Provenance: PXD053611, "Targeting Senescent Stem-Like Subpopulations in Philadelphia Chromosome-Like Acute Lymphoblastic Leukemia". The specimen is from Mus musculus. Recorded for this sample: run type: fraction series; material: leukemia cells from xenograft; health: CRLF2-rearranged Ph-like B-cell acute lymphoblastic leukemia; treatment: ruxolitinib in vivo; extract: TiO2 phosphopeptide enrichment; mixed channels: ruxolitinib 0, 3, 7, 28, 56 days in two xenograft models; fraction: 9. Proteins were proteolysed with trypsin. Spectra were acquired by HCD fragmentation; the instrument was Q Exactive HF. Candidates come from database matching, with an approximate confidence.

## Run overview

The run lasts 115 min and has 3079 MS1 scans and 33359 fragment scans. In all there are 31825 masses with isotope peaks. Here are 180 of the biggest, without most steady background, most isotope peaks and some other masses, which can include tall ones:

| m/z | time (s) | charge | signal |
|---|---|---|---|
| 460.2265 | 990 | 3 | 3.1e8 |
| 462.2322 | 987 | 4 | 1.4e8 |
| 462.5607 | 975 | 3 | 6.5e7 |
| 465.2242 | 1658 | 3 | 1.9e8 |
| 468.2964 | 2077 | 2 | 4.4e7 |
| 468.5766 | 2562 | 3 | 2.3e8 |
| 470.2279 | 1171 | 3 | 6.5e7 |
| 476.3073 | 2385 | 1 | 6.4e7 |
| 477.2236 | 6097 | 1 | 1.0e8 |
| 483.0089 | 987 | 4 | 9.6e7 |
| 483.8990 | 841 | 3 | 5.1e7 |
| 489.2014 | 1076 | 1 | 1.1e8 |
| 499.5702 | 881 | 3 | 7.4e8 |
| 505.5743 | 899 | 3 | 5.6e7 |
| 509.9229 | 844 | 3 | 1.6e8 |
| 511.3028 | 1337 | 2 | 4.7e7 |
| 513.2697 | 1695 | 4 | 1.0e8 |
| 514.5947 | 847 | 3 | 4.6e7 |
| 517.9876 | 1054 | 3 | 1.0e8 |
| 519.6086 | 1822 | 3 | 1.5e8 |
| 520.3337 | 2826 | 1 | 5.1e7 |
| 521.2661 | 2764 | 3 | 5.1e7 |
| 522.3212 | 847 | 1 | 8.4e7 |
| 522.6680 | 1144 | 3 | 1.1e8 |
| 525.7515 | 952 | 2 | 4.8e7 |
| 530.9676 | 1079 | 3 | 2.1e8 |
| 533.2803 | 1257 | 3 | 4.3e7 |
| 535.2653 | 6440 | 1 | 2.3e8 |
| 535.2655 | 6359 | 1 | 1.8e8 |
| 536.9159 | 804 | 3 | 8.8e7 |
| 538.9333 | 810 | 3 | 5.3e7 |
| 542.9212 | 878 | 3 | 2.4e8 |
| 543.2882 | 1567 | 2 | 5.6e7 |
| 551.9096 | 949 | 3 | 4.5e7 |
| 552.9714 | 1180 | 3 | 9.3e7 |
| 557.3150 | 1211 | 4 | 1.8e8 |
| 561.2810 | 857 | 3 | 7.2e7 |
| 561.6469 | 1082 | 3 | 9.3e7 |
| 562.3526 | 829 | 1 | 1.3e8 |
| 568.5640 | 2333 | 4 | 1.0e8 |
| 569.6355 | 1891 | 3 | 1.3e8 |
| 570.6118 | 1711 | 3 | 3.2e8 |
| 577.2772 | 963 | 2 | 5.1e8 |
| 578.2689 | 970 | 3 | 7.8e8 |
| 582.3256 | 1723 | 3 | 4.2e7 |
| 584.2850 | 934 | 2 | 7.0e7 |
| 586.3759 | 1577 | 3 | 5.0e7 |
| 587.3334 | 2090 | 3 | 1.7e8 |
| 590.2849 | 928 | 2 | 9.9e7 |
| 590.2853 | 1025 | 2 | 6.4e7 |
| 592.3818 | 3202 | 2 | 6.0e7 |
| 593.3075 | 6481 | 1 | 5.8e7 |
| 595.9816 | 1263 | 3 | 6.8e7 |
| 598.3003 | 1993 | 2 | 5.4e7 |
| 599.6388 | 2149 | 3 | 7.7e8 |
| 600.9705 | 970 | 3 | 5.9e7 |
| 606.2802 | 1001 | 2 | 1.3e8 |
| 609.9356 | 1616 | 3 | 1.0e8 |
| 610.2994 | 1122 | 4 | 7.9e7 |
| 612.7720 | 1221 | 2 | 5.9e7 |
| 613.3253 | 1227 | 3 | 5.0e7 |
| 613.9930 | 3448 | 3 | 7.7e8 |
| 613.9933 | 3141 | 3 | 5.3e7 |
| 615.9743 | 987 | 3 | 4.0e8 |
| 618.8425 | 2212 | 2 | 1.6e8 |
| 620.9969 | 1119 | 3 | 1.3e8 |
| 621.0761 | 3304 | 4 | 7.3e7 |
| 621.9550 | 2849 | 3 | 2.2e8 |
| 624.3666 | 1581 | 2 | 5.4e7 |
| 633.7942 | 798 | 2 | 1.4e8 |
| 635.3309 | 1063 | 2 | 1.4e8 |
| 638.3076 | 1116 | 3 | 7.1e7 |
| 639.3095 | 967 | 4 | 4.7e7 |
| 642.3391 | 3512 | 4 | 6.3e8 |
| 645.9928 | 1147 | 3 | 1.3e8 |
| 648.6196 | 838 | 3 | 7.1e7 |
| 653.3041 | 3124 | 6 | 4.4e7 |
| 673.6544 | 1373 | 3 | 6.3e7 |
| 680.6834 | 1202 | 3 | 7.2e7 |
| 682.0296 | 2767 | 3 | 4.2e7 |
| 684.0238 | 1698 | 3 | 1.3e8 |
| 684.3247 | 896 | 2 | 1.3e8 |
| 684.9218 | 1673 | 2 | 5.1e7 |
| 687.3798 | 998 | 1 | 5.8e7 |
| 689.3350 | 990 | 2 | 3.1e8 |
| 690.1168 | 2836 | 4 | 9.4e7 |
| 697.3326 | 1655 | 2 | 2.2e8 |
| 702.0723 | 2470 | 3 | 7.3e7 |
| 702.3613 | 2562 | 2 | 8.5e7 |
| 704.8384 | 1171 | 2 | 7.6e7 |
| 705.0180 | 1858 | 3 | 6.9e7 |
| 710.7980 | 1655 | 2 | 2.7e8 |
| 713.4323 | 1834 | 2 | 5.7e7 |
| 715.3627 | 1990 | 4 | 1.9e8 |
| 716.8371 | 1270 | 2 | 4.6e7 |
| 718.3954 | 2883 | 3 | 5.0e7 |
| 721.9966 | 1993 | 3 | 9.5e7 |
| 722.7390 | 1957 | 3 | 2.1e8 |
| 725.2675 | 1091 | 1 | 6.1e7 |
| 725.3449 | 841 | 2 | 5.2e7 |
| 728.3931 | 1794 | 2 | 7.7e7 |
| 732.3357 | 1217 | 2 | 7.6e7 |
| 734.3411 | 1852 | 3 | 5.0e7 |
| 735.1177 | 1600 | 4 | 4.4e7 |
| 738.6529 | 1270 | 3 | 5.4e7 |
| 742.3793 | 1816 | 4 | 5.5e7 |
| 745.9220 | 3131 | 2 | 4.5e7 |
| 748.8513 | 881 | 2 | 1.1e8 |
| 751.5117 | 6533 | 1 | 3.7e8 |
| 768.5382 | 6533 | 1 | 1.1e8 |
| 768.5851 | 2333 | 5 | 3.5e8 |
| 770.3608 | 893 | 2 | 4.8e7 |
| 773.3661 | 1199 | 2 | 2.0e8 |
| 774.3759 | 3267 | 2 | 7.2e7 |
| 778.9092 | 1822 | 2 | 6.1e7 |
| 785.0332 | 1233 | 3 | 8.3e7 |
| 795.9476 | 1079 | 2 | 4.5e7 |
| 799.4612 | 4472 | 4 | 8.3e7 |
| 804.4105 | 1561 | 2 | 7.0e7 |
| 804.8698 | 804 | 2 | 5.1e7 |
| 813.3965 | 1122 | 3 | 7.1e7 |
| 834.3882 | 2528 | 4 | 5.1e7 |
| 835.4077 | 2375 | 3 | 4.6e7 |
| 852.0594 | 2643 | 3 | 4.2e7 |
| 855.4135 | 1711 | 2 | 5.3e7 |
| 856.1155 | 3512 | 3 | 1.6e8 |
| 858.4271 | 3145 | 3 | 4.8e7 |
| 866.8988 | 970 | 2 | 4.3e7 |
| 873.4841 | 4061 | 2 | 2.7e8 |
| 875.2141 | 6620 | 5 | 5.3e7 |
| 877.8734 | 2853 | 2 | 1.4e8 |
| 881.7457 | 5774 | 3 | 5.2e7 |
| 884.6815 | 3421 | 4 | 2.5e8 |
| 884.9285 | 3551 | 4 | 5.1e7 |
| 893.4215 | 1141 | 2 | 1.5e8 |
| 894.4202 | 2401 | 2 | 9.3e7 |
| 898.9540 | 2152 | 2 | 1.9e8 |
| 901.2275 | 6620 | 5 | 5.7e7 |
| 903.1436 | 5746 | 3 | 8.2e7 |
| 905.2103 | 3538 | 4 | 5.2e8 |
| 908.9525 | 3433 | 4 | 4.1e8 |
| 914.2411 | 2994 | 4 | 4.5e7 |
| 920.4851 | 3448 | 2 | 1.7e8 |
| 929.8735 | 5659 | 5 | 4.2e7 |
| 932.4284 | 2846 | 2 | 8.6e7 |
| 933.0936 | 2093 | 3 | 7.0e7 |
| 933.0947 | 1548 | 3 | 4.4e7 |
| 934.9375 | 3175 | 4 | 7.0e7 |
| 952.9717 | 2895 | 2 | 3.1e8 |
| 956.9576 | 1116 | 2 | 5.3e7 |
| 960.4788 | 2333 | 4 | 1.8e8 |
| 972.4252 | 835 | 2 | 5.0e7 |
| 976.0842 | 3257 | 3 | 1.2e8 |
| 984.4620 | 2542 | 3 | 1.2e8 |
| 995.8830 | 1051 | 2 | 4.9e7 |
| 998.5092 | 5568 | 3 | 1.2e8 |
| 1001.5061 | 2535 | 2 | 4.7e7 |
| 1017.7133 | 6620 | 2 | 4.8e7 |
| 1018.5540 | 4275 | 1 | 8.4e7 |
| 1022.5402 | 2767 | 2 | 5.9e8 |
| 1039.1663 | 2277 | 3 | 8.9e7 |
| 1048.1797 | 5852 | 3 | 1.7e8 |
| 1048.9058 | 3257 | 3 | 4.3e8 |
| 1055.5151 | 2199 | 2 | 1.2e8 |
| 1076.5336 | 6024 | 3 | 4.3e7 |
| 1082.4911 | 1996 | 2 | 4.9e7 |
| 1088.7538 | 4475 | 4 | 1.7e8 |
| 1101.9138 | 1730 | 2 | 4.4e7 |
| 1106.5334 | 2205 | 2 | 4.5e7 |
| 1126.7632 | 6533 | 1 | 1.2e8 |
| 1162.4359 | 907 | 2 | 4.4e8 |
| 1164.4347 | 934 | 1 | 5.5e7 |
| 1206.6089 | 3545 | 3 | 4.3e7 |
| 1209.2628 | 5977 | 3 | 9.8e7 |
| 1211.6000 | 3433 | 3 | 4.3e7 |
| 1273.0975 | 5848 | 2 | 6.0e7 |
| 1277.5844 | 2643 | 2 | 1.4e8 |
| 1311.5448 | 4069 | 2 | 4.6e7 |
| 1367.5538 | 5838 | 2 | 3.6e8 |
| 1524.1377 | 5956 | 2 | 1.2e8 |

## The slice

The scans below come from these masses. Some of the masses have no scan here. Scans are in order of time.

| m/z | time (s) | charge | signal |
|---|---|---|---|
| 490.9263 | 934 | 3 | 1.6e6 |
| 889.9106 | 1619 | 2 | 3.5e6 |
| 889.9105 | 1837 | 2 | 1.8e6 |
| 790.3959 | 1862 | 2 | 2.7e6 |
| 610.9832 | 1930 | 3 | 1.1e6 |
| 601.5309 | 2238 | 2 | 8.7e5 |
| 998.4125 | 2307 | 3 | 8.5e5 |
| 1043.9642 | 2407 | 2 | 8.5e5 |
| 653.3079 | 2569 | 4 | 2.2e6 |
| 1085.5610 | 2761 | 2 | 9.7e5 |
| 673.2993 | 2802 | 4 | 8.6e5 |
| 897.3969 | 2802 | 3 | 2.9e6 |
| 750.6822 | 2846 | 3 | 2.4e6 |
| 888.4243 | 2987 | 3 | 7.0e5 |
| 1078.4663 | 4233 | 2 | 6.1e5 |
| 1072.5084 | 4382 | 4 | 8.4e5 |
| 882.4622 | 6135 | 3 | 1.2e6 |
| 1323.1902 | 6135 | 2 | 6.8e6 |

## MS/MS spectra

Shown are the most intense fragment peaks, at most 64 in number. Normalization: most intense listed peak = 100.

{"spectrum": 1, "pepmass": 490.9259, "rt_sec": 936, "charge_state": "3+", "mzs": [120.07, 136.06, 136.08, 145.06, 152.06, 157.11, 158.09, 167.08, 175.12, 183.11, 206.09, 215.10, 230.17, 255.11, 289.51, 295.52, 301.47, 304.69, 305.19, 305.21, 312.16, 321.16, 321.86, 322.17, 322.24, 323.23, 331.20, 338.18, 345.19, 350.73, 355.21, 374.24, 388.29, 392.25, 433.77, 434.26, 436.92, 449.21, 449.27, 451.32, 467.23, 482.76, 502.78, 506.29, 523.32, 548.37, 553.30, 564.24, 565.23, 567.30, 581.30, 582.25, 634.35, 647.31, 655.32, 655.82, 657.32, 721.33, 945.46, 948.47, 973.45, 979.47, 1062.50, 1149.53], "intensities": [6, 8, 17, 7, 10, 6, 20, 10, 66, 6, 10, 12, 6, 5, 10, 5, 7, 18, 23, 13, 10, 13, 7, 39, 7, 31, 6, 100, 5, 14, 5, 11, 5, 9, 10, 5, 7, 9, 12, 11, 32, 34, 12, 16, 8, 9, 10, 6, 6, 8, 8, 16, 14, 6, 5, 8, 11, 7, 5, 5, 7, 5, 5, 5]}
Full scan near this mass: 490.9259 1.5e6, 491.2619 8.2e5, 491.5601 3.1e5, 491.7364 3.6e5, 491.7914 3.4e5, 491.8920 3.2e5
Assignment: (tmtpro)-SGGQVRDEYR
Confidence: 99%
What each peak is: 338.18 [y2], 175.12 [y1], 467.23 [y3], 158.09 [y1-NH3], 136.08 [immonium Y], 582.25 [y4], 506.29 [b3], 634.35 [b4], 321.16 [y2-NH3], 305.21 [whole tag], 502.78 [b7^2], 449.27 [b2], 392.25 [b1], 449.21 [y3-H2O], 567.30 [b8^2], 721.33 [y5-NH3], 157.11 [y1-H2O], 565.23 [y4-NH3], 564.24 [y4-H2O], 1062.50 [y9-NH3]

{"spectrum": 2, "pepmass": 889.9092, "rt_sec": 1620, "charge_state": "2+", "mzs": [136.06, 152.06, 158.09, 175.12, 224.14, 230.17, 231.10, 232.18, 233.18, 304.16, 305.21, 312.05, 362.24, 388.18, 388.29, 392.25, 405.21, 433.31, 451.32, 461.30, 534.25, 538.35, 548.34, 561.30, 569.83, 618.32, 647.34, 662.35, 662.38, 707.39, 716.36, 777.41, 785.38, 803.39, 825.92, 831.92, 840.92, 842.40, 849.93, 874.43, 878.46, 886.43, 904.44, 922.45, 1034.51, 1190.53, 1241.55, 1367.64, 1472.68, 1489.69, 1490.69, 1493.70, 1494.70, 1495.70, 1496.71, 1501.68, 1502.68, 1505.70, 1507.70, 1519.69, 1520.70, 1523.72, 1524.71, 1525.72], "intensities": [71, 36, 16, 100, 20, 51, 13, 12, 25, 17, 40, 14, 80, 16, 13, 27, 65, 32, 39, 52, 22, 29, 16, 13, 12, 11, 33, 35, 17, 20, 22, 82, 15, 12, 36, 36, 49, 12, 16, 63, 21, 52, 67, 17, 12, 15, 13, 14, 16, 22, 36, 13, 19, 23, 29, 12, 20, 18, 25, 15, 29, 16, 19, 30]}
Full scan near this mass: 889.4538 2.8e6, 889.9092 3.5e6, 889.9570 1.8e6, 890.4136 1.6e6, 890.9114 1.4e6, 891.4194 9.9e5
Assignment: (tmtpro)-GVSNDTSS(ph)LETER
Confidence: 90%
Close rivals: (tmtpro)-GVSNDTS(ph)SLETER - 10%
What each peak is (first sequence): 175.12 [y1], 777.41 [b5], 362.24 [b1], 904.44 [y8-H3PO4], 405.21 [y3], 461.30 [b2], 840.92 [p-H3PO4^2], 305.21 [whole tag], 647.34 [y5], 433.31 [a2], 716.36 [y6-H3PO4], 534.25 [y4], 878.46 [b6], 662.38 [b4], 304.16 [y2], 388.18 [y3-NH3], 158.09 [y1-NH3], 548.34 [b3], 803.39 [y7-H3PO4], 1034.51 [b8-H3PO4]

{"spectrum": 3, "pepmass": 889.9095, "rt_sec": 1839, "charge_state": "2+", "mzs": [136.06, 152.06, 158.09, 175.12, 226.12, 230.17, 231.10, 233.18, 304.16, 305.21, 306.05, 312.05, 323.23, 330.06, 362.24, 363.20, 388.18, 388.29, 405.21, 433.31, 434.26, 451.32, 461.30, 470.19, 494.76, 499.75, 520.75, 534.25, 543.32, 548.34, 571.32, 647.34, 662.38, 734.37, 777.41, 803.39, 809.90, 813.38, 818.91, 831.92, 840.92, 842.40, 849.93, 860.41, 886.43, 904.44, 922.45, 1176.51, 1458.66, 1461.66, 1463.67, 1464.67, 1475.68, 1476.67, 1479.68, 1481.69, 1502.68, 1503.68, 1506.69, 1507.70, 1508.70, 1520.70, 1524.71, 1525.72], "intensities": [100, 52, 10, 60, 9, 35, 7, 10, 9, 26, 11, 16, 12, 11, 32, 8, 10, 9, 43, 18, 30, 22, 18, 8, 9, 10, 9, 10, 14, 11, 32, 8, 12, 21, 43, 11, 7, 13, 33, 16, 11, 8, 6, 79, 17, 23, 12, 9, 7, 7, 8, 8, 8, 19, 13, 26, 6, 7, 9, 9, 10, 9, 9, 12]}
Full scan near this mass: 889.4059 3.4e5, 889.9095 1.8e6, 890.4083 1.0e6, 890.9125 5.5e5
The same precursor as scan 2, but 4 min later. A modification may sit on another residue here, which would move the fragments between the two sites. Shared peaks include scan 2's b3, b4, b5, y1, y2, y3, y4 and y5.
Assignment: (tmtpro)-GVSNDTS(ph)SLETER
Confidence: 90%
What each peak is: 175.12 [y1], 405.21 [y3], 777.41 [b5], 362.24 [b1], 305.21 [whole tag], 904.44 [y8-H3PO4], 734.37 [y6], 461.30 [b2], 433.31 [a2], 662.38 [b4], 548.34 [b3], 840.92 [p-H3PO4^2], 803.39 [y7-H3PO4], 158.09 [y1-NH3], 388.18 [y3-NH3], 534.25 [y4], 304.16 [y2], 647.34 [y5]

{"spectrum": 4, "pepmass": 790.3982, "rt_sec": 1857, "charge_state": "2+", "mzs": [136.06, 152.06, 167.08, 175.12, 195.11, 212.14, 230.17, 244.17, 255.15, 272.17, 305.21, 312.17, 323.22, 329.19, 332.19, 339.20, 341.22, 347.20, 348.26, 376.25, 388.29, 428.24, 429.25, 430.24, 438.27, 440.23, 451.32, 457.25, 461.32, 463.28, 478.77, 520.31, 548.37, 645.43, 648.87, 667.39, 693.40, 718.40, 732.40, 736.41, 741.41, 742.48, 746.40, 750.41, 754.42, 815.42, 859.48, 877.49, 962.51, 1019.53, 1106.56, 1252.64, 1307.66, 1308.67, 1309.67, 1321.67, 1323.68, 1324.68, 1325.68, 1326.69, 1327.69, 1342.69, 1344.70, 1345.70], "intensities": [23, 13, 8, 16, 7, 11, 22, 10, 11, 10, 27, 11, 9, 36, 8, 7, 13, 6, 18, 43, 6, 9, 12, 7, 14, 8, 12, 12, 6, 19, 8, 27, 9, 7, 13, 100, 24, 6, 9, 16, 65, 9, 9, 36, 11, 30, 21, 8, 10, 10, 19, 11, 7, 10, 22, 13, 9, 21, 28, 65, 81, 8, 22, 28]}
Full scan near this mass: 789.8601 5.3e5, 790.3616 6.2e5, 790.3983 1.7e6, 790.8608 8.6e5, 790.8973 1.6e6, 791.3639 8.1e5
Assignment: (tmtpro)-ASGPES(ph)PLQGPR
Confidence: 99%
What each peak is: 667.39 [y6], 741.41 [p-H3PO4^2], 376.25 [b1], 329.19 [y3], 815.42 [b6-H3PO4], 305.21 [whole tag], 520.31 [b3], 463.28 [b2], 1106.56 [y11-H3PO4], 348.26 [a1], 736.41 [y7-H3PO4], 175.12 [y1], 457.25 [y4], 255.15 [y2-NH3], 312.17 [y3-NH3], 272.17 [y2], 1019.53 [y10-H3PO4], 962.51 [y9-H3PO4], 746.40 [b5], 440.23 [y4-NH3], 339.20 [int(PLQ)], 718.40 [a5]

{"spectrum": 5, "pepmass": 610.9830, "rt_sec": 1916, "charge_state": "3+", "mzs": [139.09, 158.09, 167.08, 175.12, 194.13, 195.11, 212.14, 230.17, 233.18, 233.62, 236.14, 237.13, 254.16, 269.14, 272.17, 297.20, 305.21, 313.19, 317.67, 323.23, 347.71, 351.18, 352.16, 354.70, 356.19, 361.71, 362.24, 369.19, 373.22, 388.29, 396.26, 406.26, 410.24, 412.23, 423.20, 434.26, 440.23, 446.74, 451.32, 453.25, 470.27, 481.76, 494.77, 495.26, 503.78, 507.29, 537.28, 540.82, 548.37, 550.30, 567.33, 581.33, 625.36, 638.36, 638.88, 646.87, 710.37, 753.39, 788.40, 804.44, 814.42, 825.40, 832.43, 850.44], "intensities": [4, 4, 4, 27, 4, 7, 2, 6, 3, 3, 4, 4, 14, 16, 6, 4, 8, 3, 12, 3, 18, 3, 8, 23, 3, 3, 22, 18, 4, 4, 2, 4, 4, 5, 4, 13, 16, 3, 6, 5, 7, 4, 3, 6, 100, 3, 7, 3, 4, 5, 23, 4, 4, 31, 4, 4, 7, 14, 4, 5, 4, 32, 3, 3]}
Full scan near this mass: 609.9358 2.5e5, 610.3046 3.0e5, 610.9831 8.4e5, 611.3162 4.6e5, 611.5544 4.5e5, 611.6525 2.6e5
Assignment: (tmtpro)-EFEDPRDAPPPTR
Confidence: 99%
What each peak is: 503.78 [y9^2], 825.40 [b4], 638.36 [y6], 175.12 [y1], 567.33 [y5], 369.19 [int(DPR)], 440.23 [int(PRDA)], 753.39 [y7], 254.16 [int(PR)], 434.26 [b1], 305.21 [whole tag], 710.37 [b3], 537.28 [int(PRDAP)], 195.11 [int(PP)], 470.27 [y4], 495.26 [y9-NH3^2], 453.25 [y4-NH3], 550.30 [y5-NH3], 158.09 [y1-NH3], 581.33 [b2], 373.22 [y3], 406.26 [a1], 494.77 [y9-H2O^2], 446.74 [y8-NH3^2], 356.19 [y3-NH3]

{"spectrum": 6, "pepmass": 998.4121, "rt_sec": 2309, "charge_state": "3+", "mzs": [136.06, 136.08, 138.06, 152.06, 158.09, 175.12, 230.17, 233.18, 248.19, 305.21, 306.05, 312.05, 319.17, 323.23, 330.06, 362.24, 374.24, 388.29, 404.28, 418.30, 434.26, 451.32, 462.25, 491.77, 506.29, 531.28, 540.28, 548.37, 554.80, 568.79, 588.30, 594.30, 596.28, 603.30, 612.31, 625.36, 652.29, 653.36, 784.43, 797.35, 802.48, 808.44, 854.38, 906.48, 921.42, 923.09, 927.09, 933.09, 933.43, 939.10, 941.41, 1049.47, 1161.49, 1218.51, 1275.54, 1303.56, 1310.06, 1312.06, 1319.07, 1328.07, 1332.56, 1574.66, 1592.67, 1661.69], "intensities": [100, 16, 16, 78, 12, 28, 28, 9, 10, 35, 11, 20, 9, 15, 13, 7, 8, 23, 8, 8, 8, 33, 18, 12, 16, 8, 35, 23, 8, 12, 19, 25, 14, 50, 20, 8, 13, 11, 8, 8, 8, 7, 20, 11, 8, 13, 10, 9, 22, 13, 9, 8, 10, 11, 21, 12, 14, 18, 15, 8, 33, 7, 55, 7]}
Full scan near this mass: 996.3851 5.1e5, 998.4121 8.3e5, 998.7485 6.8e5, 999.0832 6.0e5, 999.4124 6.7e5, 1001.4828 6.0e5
Assignment: (tmtpro)-GGSFGGRSS(ph)GS(ph)PYGGGYGSGGGSGGYGSR
Confidence: 65%
Close rivals: (tmtpro)-GGSFGGRS(ph)SGS(ph)PYGGGYGSGGGSGGYGSR - 35%
What each peak is (first sequence): 1592.67 [y18], 305.21 [whole tag], 540.28 [b9-H3PO4^2], 1332.56 [y16], 175.12 [y1], 1275.54 [y15], 854.38 [y10], 462.25 [b7^2], 506.29 [b3], 136.08 [immonium Y], 596.28 [y6], 652.29 [b11-H3PO4^2], 568.79 [b10-H3PO4^2], 158.09 [y1-NH3], 653.36 [b4], 906.48 [b7-NH3], 1218.51 [y14], 1161.49 [y13], 319.17 [y3], 941.41 [y11], 625.36 [a4], 797.35 [y9], 362.24 [b1], 1574.66 [y18-H2O]

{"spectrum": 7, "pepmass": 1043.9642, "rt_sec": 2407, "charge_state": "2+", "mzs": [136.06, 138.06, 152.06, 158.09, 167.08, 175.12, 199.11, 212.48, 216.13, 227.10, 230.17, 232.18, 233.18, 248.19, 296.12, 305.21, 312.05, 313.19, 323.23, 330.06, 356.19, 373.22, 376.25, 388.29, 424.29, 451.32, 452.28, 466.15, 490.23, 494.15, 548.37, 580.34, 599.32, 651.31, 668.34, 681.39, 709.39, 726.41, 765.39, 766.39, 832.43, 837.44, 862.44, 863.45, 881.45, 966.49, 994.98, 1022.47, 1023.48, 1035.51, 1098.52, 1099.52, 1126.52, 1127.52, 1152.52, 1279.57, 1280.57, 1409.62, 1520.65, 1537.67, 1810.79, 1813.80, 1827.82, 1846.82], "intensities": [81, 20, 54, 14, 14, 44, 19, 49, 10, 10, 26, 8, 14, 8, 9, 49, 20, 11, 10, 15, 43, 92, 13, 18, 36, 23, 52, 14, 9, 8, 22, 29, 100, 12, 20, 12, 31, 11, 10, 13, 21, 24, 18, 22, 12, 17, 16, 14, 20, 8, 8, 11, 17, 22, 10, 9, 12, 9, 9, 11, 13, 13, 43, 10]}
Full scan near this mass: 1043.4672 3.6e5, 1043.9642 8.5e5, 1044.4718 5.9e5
Assignment: [+304.2071]-FQEQEC[+58.0055]PPS[+79.9663]PEPTR
Confidence: 90%
What each peak is: 599.32 [y5], 373.22 [y3], 452.28 [b1], 305.21 [whole tag], 175.12 [y1], 356.19 [y3-NH3], 424.29 [a1], 709.39 [b3], 580.34 [b2], 837.44 [b4], 668.34 [y6-H3PO4], 199.11 [int(PT)], 862.44 [y8-H3PO4], 966.49 [b5], 994.98 [p-H3PO4^2], 158.09 [y1-NH3], 681.39 [a3], 1537.67 [y13-H3PO4], 227.10 [int(PE)], 765.39 [y7-H3PO4]

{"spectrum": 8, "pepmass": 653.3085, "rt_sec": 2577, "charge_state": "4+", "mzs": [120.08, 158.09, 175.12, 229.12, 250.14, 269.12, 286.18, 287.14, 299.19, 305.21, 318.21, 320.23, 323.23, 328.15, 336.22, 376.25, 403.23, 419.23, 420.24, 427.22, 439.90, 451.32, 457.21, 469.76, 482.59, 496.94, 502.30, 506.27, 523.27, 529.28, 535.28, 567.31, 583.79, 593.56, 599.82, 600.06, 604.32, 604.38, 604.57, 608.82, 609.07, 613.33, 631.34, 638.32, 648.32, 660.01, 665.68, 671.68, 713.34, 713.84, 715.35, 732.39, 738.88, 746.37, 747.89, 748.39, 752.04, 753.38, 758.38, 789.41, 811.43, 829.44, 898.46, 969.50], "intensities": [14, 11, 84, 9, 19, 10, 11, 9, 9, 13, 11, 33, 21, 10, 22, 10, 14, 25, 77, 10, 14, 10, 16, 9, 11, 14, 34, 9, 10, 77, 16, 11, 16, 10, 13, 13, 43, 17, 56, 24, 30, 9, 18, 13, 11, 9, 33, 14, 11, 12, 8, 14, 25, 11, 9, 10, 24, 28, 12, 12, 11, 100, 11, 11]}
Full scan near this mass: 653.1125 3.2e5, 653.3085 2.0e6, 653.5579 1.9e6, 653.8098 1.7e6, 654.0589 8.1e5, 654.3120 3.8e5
Assignment: (tmtpro)-DFNRT(ph)PGSRQAS(ph)PTEVVER
Confidence: 60%
Close rivals: (tmtpro)-DFNRTPGS(ph)RQAS(ph)PTEVVER - 40%
What each peak is (first sequence): 829.44 [y7], 175.12 [y1], 420.24 [b1], 502.30 [y4], 419.23 [b4^2], 631.34 [y5], 403.23 [y3], 732.39 [y6], 120.08 [immonium F], 305.21 [whole tag], 567.31 [b2], 898.46 [y8-H3PO4], 811.43 [y7-H2O], 969.50 [y9-H3PO4], 158.09 [y1-NH3], 427.22 [int(PTEV)], 748.39 [y14-H3PO4^2+i], 328.15 [int(PTE)], 747.89 [y14-H3PO4^2], 287.14 [y2-NH3], 613.33 [y5-H2O]

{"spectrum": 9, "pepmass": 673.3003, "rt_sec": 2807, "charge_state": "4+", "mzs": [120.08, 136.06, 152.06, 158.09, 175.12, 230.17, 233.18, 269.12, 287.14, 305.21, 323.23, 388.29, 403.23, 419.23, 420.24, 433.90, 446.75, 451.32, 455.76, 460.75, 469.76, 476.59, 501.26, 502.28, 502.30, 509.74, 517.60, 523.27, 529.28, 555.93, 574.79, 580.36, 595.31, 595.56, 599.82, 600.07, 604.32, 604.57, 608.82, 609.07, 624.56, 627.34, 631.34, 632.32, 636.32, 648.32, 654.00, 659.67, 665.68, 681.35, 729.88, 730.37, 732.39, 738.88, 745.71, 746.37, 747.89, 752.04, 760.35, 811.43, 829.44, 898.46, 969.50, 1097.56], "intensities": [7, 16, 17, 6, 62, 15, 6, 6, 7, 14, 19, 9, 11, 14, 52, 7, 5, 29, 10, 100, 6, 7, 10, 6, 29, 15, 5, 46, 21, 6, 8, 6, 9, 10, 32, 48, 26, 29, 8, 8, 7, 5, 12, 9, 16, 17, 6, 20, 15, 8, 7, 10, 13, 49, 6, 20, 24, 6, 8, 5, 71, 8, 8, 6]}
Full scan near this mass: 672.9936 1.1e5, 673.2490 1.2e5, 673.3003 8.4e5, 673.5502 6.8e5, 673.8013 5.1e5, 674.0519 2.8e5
Assignment: (tmtpro)-DFNRT(ph)PGS(ph)RQAS(ph)PTEVVER
Confidence: 98%
What each peak is: 460.75 [b5-H3PO4^2], 829.44 [y7], 175.12 [y1], 420.24 [b1], 502.30 [y4], 509.74 [b5^2], 419.23 [b4^2], 305.21 [whole tag], 732.39 [y6], 631.34 [y5], 403.23 [y3], 969.50 [y9-H3PO4], 898.46 [y8-H3PO4], 681.35 [b3], 287.14 [y2-NH3], 120.08 [immonium F], 158.09 [y1-NH3], 1097.56 [y10-H3PO4], 811.43 [y7-H2O], 627.34 [y11-H3PO4^2]

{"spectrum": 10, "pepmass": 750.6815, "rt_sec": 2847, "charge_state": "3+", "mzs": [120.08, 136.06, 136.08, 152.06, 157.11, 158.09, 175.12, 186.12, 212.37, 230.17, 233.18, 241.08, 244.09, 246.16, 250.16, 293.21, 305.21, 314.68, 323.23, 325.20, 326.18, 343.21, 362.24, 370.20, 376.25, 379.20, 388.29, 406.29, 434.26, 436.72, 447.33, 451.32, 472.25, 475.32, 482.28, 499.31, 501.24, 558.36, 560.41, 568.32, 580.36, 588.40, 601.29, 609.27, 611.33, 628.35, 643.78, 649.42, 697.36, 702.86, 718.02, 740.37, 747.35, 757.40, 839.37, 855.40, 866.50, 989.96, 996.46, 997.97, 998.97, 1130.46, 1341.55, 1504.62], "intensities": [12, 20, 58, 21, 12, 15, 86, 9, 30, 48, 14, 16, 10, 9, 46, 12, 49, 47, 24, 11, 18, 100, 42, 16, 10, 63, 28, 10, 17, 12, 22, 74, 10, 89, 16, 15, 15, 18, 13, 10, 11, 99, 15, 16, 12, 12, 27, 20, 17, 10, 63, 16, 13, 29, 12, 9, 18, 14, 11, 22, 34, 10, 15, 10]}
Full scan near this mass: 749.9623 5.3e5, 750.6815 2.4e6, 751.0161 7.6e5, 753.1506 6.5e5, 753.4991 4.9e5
Assignment: (tmtpro)-GLLYDS(ph)SEEDEERPAR
Confidence: 95%
What each peak is: 343.21 [y3], 588.40 [b3], 475.32 [b2], 175.12 [y1], 718.02 [p-H3PO4^3], 379.20 [y6^2], 136.08 [immonium Y], 305.21 [whole tag], 314.68 [y5^2], 250.16 [y4^2], 362.24 [b1], 757.40 [y6], 643.78 [y11-H3PO4^2], 447.33 [a2], 326.18 [y3-NH3], 866.50 [b5], 370.20 [y6-H2O^2], 482.28 [y4-NH3], 609.27 [y10^2], 740.37 [y6-NH3], 501.24 [y8^2], 499.31 [y4], 158.09 [y1-NH3], 560.41 [a3], 628.35 [y5], 436.72 [y7^2], 157.11 [y1-H2O], 611.33 [y5-NH3], 839.37 [y14-H3PO4^2], 325.20 [y3-H2O], 855.40 [y7-NH3], 246.16 [y2]

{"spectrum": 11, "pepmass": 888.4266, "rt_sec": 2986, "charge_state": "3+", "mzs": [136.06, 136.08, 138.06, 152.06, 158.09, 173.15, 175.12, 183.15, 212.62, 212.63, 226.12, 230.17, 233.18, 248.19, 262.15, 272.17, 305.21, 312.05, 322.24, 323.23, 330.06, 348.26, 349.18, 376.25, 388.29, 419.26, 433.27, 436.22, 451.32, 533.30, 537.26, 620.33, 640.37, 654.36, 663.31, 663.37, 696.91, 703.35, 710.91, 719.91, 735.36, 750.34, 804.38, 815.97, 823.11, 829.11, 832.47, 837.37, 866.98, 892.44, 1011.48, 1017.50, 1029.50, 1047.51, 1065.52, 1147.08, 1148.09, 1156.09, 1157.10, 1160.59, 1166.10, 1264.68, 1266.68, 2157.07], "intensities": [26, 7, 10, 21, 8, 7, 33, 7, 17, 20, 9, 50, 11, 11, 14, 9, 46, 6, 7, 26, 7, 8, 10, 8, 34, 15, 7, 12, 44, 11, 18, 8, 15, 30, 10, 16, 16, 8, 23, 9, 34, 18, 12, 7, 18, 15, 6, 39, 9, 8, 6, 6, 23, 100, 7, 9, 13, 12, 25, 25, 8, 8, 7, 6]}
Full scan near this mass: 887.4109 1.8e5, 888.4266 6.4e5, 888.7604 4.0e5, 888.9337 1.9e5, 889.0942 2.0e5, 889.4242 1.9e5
Assignment: (tmtpro)-NNSDS(ph)AK(tmtpro)LPISSGS(ph)TSSSR
Confidence: 85%
Close rivals: (tmtpro)-NNSDS(ph)AK(tmtpro)LPISS(ph)GSTSSSR - 10%
What each peak is (first sequence): 1047.51 [y11-H3PO4], 305.21 [whole tag], 837.37 [y9-H3PO4], 735.36 [b4], 175.12 [y1], 654.36 [b7-H3PO4^2], 1160.59 [y12-H3PO4], 710.91 [b8-H3PO4^2], 750.34 [y8-H3PO4], 537.26 [y5], 419.26 [b1], 262.15 [y2], 804.38 [b5-H3PO4], 436.22 [y4], 533.30 [b2], 663.31 [y7-H3PO4], 349.18 [y3], 703.35 [b7^2], 158.09 [y1-NH3], 620.33 [b3], 815.97 [b10-H3PO4^2], 832.47 [y14-H3PO4^2]

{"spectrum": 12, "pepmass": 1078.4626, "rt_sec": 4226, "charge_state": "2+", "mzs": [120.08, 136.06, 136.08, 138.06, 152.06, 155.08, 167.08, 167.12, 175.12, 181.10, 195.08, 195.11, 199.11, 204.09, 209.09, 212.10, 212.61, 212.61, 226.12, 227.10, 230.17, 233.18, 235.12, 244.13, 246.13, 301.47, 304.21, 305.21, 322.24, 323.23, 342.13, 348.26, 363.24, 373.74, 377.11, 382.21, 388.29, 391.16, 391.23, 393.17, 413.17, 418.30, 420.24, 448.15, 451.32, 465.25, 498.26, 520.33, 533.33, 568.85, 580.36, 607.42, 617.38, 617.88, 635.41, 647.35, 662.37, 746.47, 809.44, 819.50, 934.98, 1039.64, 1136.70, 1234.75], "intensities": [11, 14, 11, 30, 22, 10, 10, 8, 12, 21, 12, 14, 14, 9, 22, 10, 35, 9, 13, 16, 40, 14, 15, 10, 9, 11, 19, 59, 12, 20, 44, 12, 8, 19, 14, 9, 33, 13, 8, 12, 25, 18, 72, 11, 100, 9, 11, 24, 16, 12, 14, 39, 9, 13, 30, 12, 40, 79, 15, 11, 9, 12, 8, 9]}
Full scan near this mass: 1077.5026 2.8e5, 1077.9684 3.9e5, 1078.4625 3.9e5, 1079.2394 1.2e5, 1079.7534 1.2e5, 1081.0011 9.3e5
Assignment: [+304.2071]-DLEFC[+58.0055]S[+79.9663]T[+79.9663]EEEK[+304.2071]
Confidence: 90%
What each peak is: 451.32 [y1], 420.24 [b1], 305.21 [whole tag], 662.37 [b3], 533.33 [b2], 809.44 [b4], 580.36 [y2], 120.08 [immonium F]

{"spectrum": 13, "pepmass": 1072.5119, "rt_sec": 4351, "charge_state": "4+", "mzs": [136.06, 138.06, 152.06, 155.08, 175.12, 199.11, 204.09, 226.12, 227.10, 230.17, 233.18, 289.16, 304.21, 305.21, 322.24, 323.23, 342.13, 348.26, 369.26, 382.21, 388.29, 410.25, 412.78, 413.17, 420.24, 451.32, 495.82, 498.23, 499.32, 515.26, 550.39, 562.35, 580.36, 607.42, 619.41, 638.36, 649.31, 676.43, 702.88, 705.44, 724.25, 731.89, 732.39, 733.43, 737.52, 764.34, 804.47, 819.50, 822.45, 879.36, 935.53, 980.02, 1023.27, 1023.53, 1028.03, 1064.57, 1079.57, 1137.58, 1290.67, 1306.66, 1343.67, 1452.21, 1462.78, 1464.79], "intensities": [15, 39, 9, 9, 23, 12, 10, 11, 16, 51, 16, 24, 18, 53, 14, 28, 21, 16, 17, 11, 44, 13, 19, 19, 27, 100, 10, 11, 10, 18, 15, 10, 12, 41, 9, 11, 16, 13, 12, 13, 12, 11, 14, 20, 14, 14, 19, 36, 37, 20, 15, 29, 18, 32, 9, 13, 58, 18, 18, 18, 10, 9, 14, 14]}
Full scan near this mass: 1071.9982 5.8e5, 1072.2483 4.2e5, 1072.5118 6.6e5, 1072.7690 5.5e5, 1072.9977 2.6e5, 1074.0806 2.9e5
Assignment: (tmtpro)-K(tmtpro)SPS(ph)S(ph)ESEAEN(deam)VDAQPQSTVRPEEIPPIPENR
Confidence: 25%
Close rivals: (tmtpro)-K(tmtpro)SPS(ph)S(ph)ESEAENVDAQPQSTVRPEEIPPIPENR as its M+1 isotope - 20%; (tmtpro)-K(tmtpro)S(ph)PSS(ph)ESEAENVDAQPQSTVRPEEIPPIPENR as its M+1 isotope - 15%; (tmtpro)-K(tmtpro)SPS(ph)SES(ph)EAENVDAQPQSTVRPEEIPPIPENR as its M+1 isotope - 15%; anything else - 25%
What each peak is (first sequence): 1079.57 [y19^2], 305.21 [whole tag], 822.45 [y7], 980.02 [y17^2], 289.16 [y2], 175.12 [y1], 412.78 [b2^2], 515.26 [y4], 1290.67 [y11], 369.26 [b1^2], 935.53 [y8], 737.52 [b1], 1064.57 [y9], 498.23 [y4-NH3], 495.82 [b4-H3PO4^2], 1452.21 [y26^2]

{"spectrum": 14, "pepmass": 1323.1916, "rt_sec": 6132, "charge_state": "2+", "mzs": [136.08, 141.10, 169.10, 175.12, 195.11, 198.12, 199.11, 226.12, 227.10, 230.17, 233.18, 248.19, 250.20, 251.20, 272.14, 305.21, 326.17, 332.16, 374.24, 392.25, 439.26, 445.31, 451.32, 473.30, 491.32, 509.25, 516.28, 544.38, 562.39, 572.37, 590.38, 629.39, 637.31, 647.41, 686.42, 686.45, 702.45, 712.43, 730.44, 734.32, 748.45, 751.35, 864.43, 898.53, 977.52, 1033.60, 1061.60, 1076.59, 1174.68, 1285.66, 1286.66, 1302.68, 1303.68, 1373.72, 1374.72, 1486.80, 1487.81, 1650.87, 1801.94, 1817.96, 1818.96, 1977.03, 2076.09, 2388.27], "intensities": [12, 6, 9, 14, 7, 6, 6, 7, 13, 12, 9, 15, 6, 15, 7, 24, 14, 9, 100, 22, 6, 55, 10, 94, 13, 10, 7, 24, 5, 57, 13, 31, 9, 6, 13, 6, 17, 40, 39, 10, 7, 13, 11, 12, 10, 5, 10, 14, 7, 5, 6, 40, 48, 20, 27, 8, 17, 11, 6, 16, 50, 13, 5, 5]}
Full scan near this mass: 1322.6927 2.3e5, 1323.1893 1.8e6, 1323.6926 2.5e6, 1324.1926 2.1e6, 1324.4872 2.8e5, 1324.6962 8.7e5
Assignment: (tmtpro)-SVVGT(ph)PAYLAPEVLLNQGYNR
Confidence: 98%
What each peak is: 473.30 [b2-H2O], 572.37 [b3-H2O], 1303.68 [y11+i], 1302.68 [y11], 730.44 [b5-H3PO4], 629.39 [b4-H2O], 1374.72 [y12+i], 305.21 [whole tag], 392.25 [b1], 1373.72 [y12], 1817.96 [y16], 1076.59 [y9], 175.12 [y1], 326.17 [int(PEV)], 491.32 [b2], 751.35 [y6], 227.10 [int(PE)], 590.38 [b3], 898.53 [b7-H3PO4], 136.08 [immonium Y], 864.43 [y7], 1061.60 [b8-H3PO4], 509.25 [y4], 977.52 [y8], 734.32 [y6-NH3], 332.16 [int(PAY)], 637.31 [y5], 169.10 [int(PA)], 1486.80 [y13], 1174.68 [b9-H3PO4], 516.28 [int(PAYLA)], 272.14 [y2-NH3], 1286.66 [y11-NH3+i], 141.10 [int(PA-CO)], 439.26 [int(PEVL)], 199.11 [int(PE-CO)], 647.41 [b4], 1285.66 [y11-NH3], 562.39 [a3]

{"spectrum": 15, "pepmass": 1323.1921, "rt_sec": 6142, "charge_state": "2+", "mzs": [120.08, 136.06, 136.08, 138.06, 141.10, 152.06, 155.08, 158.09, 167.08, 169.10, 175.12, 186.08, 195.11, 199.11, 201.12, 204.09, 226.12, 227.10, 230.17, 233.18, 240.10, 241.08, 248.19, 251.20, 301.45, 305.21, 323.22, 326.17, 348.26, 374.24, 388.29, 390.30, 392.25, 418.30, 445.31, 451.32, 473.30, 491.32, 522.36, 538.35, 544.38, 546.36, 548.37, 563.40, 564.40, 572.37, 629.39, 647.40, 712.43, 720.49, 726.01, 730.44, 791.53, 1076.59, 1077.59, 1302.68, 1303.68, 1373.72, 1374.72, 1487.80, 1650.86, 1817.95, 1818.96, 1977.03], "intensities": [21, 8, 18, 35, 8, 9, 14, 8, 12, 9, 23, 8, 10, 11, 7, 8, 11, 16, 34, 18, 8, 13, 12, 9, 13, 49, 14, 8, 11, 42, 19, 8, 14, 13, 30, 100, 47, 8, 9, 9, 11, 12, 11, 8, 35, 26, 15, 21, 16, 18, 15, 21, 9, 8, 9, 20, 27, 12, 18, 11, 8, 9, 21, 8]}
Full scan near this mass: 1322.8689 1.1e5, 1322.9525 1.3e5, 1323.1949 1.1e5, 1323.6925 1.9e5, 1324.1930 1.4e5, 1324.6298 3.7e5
The same precursor as scan 14 and at about the same time. A modification may sit on another residue here, which would move the fragments between the two sites. Shared peaks include scan 14's y1, y9, y11, y12 and y16.
Assignment: (tmtpro)-S(ph)VVGTPAYLAPEVLLNQGYNR
Confidence: 80%
Close rivals: (tmtpro)-SVVGT(ph)PAYLAPEVLLNQGYNR - 10%
What each peak is (first sequence): 305.21 [whole tag], 473.30 [b2-H3PO4], 1303.68 [y11+i], 572.37 [b3-H3PO4], 175.12 [y1], 730.44 [b5-H3PO4], 1302.68 [y11], 1374.72 [y12+i], 136.08 [immonium Y], 629.39 [b4-H3PO4], 1373.72 [y12], 1817.95 [y16], 1077.59 [y9+i], 158.09 [y1-NH3], 1650.86 [b13-H2O], 1076.59 [y9]

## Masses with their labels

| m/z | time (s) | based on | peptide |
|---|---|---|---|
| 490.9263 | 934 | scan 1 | (tmtpro)-SGGQVRDEYR |
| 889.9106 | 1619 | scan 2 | (tmtpro)-GVSNDTSS(ph)LETER (site uncertain) |
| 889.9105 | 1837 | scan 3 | (tmtpro)-GVSNDTS(ph)SLETER |
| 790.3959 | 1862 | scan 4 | (tmtpro)-ASGPES(ph)PLQGPR |
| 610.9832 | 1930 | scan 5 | (tmtpro)-EFEDPRDAPPPTR |
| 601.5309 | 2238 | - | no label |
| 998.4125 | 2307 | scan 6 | (tmtpro)-GGSFGGRSS(ph)GS(ph)PYGGGYGSGGGSGGYGSR (site uncertain) |
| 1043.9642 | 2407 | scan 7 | [+304.2071]-FQEQEC[+58.0055]PPS[+79.9663]PEPTR |
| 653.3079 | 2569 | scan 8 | (tmtpro)-DFNRT(ph)PGSRQAS(ph)PTEVVER (site uncertain) |
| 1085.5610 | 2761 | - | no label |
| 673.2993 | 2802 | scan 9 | (tmtpro)-DFNRT(ph)PGS(ph)RQAS(ph)PTEVVER |
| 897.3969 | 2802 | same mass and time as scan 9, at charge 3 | (tmtpro)-DFNRT(ph)PGS(ph)RQAS(ph)PTEVVER |
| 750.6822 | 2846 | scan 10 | (tmtpro)-GLLYDS(ph)SEEDEERPAR |
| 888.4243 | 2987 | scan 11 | (tmtpro)-NNSDS(ph)AK(tmtpro)LPISSGS(ph)TSSSR (site uncertain) |
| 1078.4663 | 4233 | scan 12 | [+304.2071]-DLEFC[+58.0055]S[+79.9663]T[+79.9663]EEEK[+304.2071] |
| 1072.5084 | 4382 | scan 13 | (tmtpro)-K(tmtpro)SPS(ph)S(ph)ESEAEN(deam)VDAQPQSTVRPEEIPPIPENR (only a guess) |
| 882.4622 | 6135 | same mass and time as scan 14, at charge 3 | (tmtpro)-SVVGT(ph)PAYLAPEVLLNQGYNR |
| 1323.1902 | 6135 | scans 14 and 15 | (tmtpro)-SVVGT(ph)PAYLAPEVLLNQGYNR |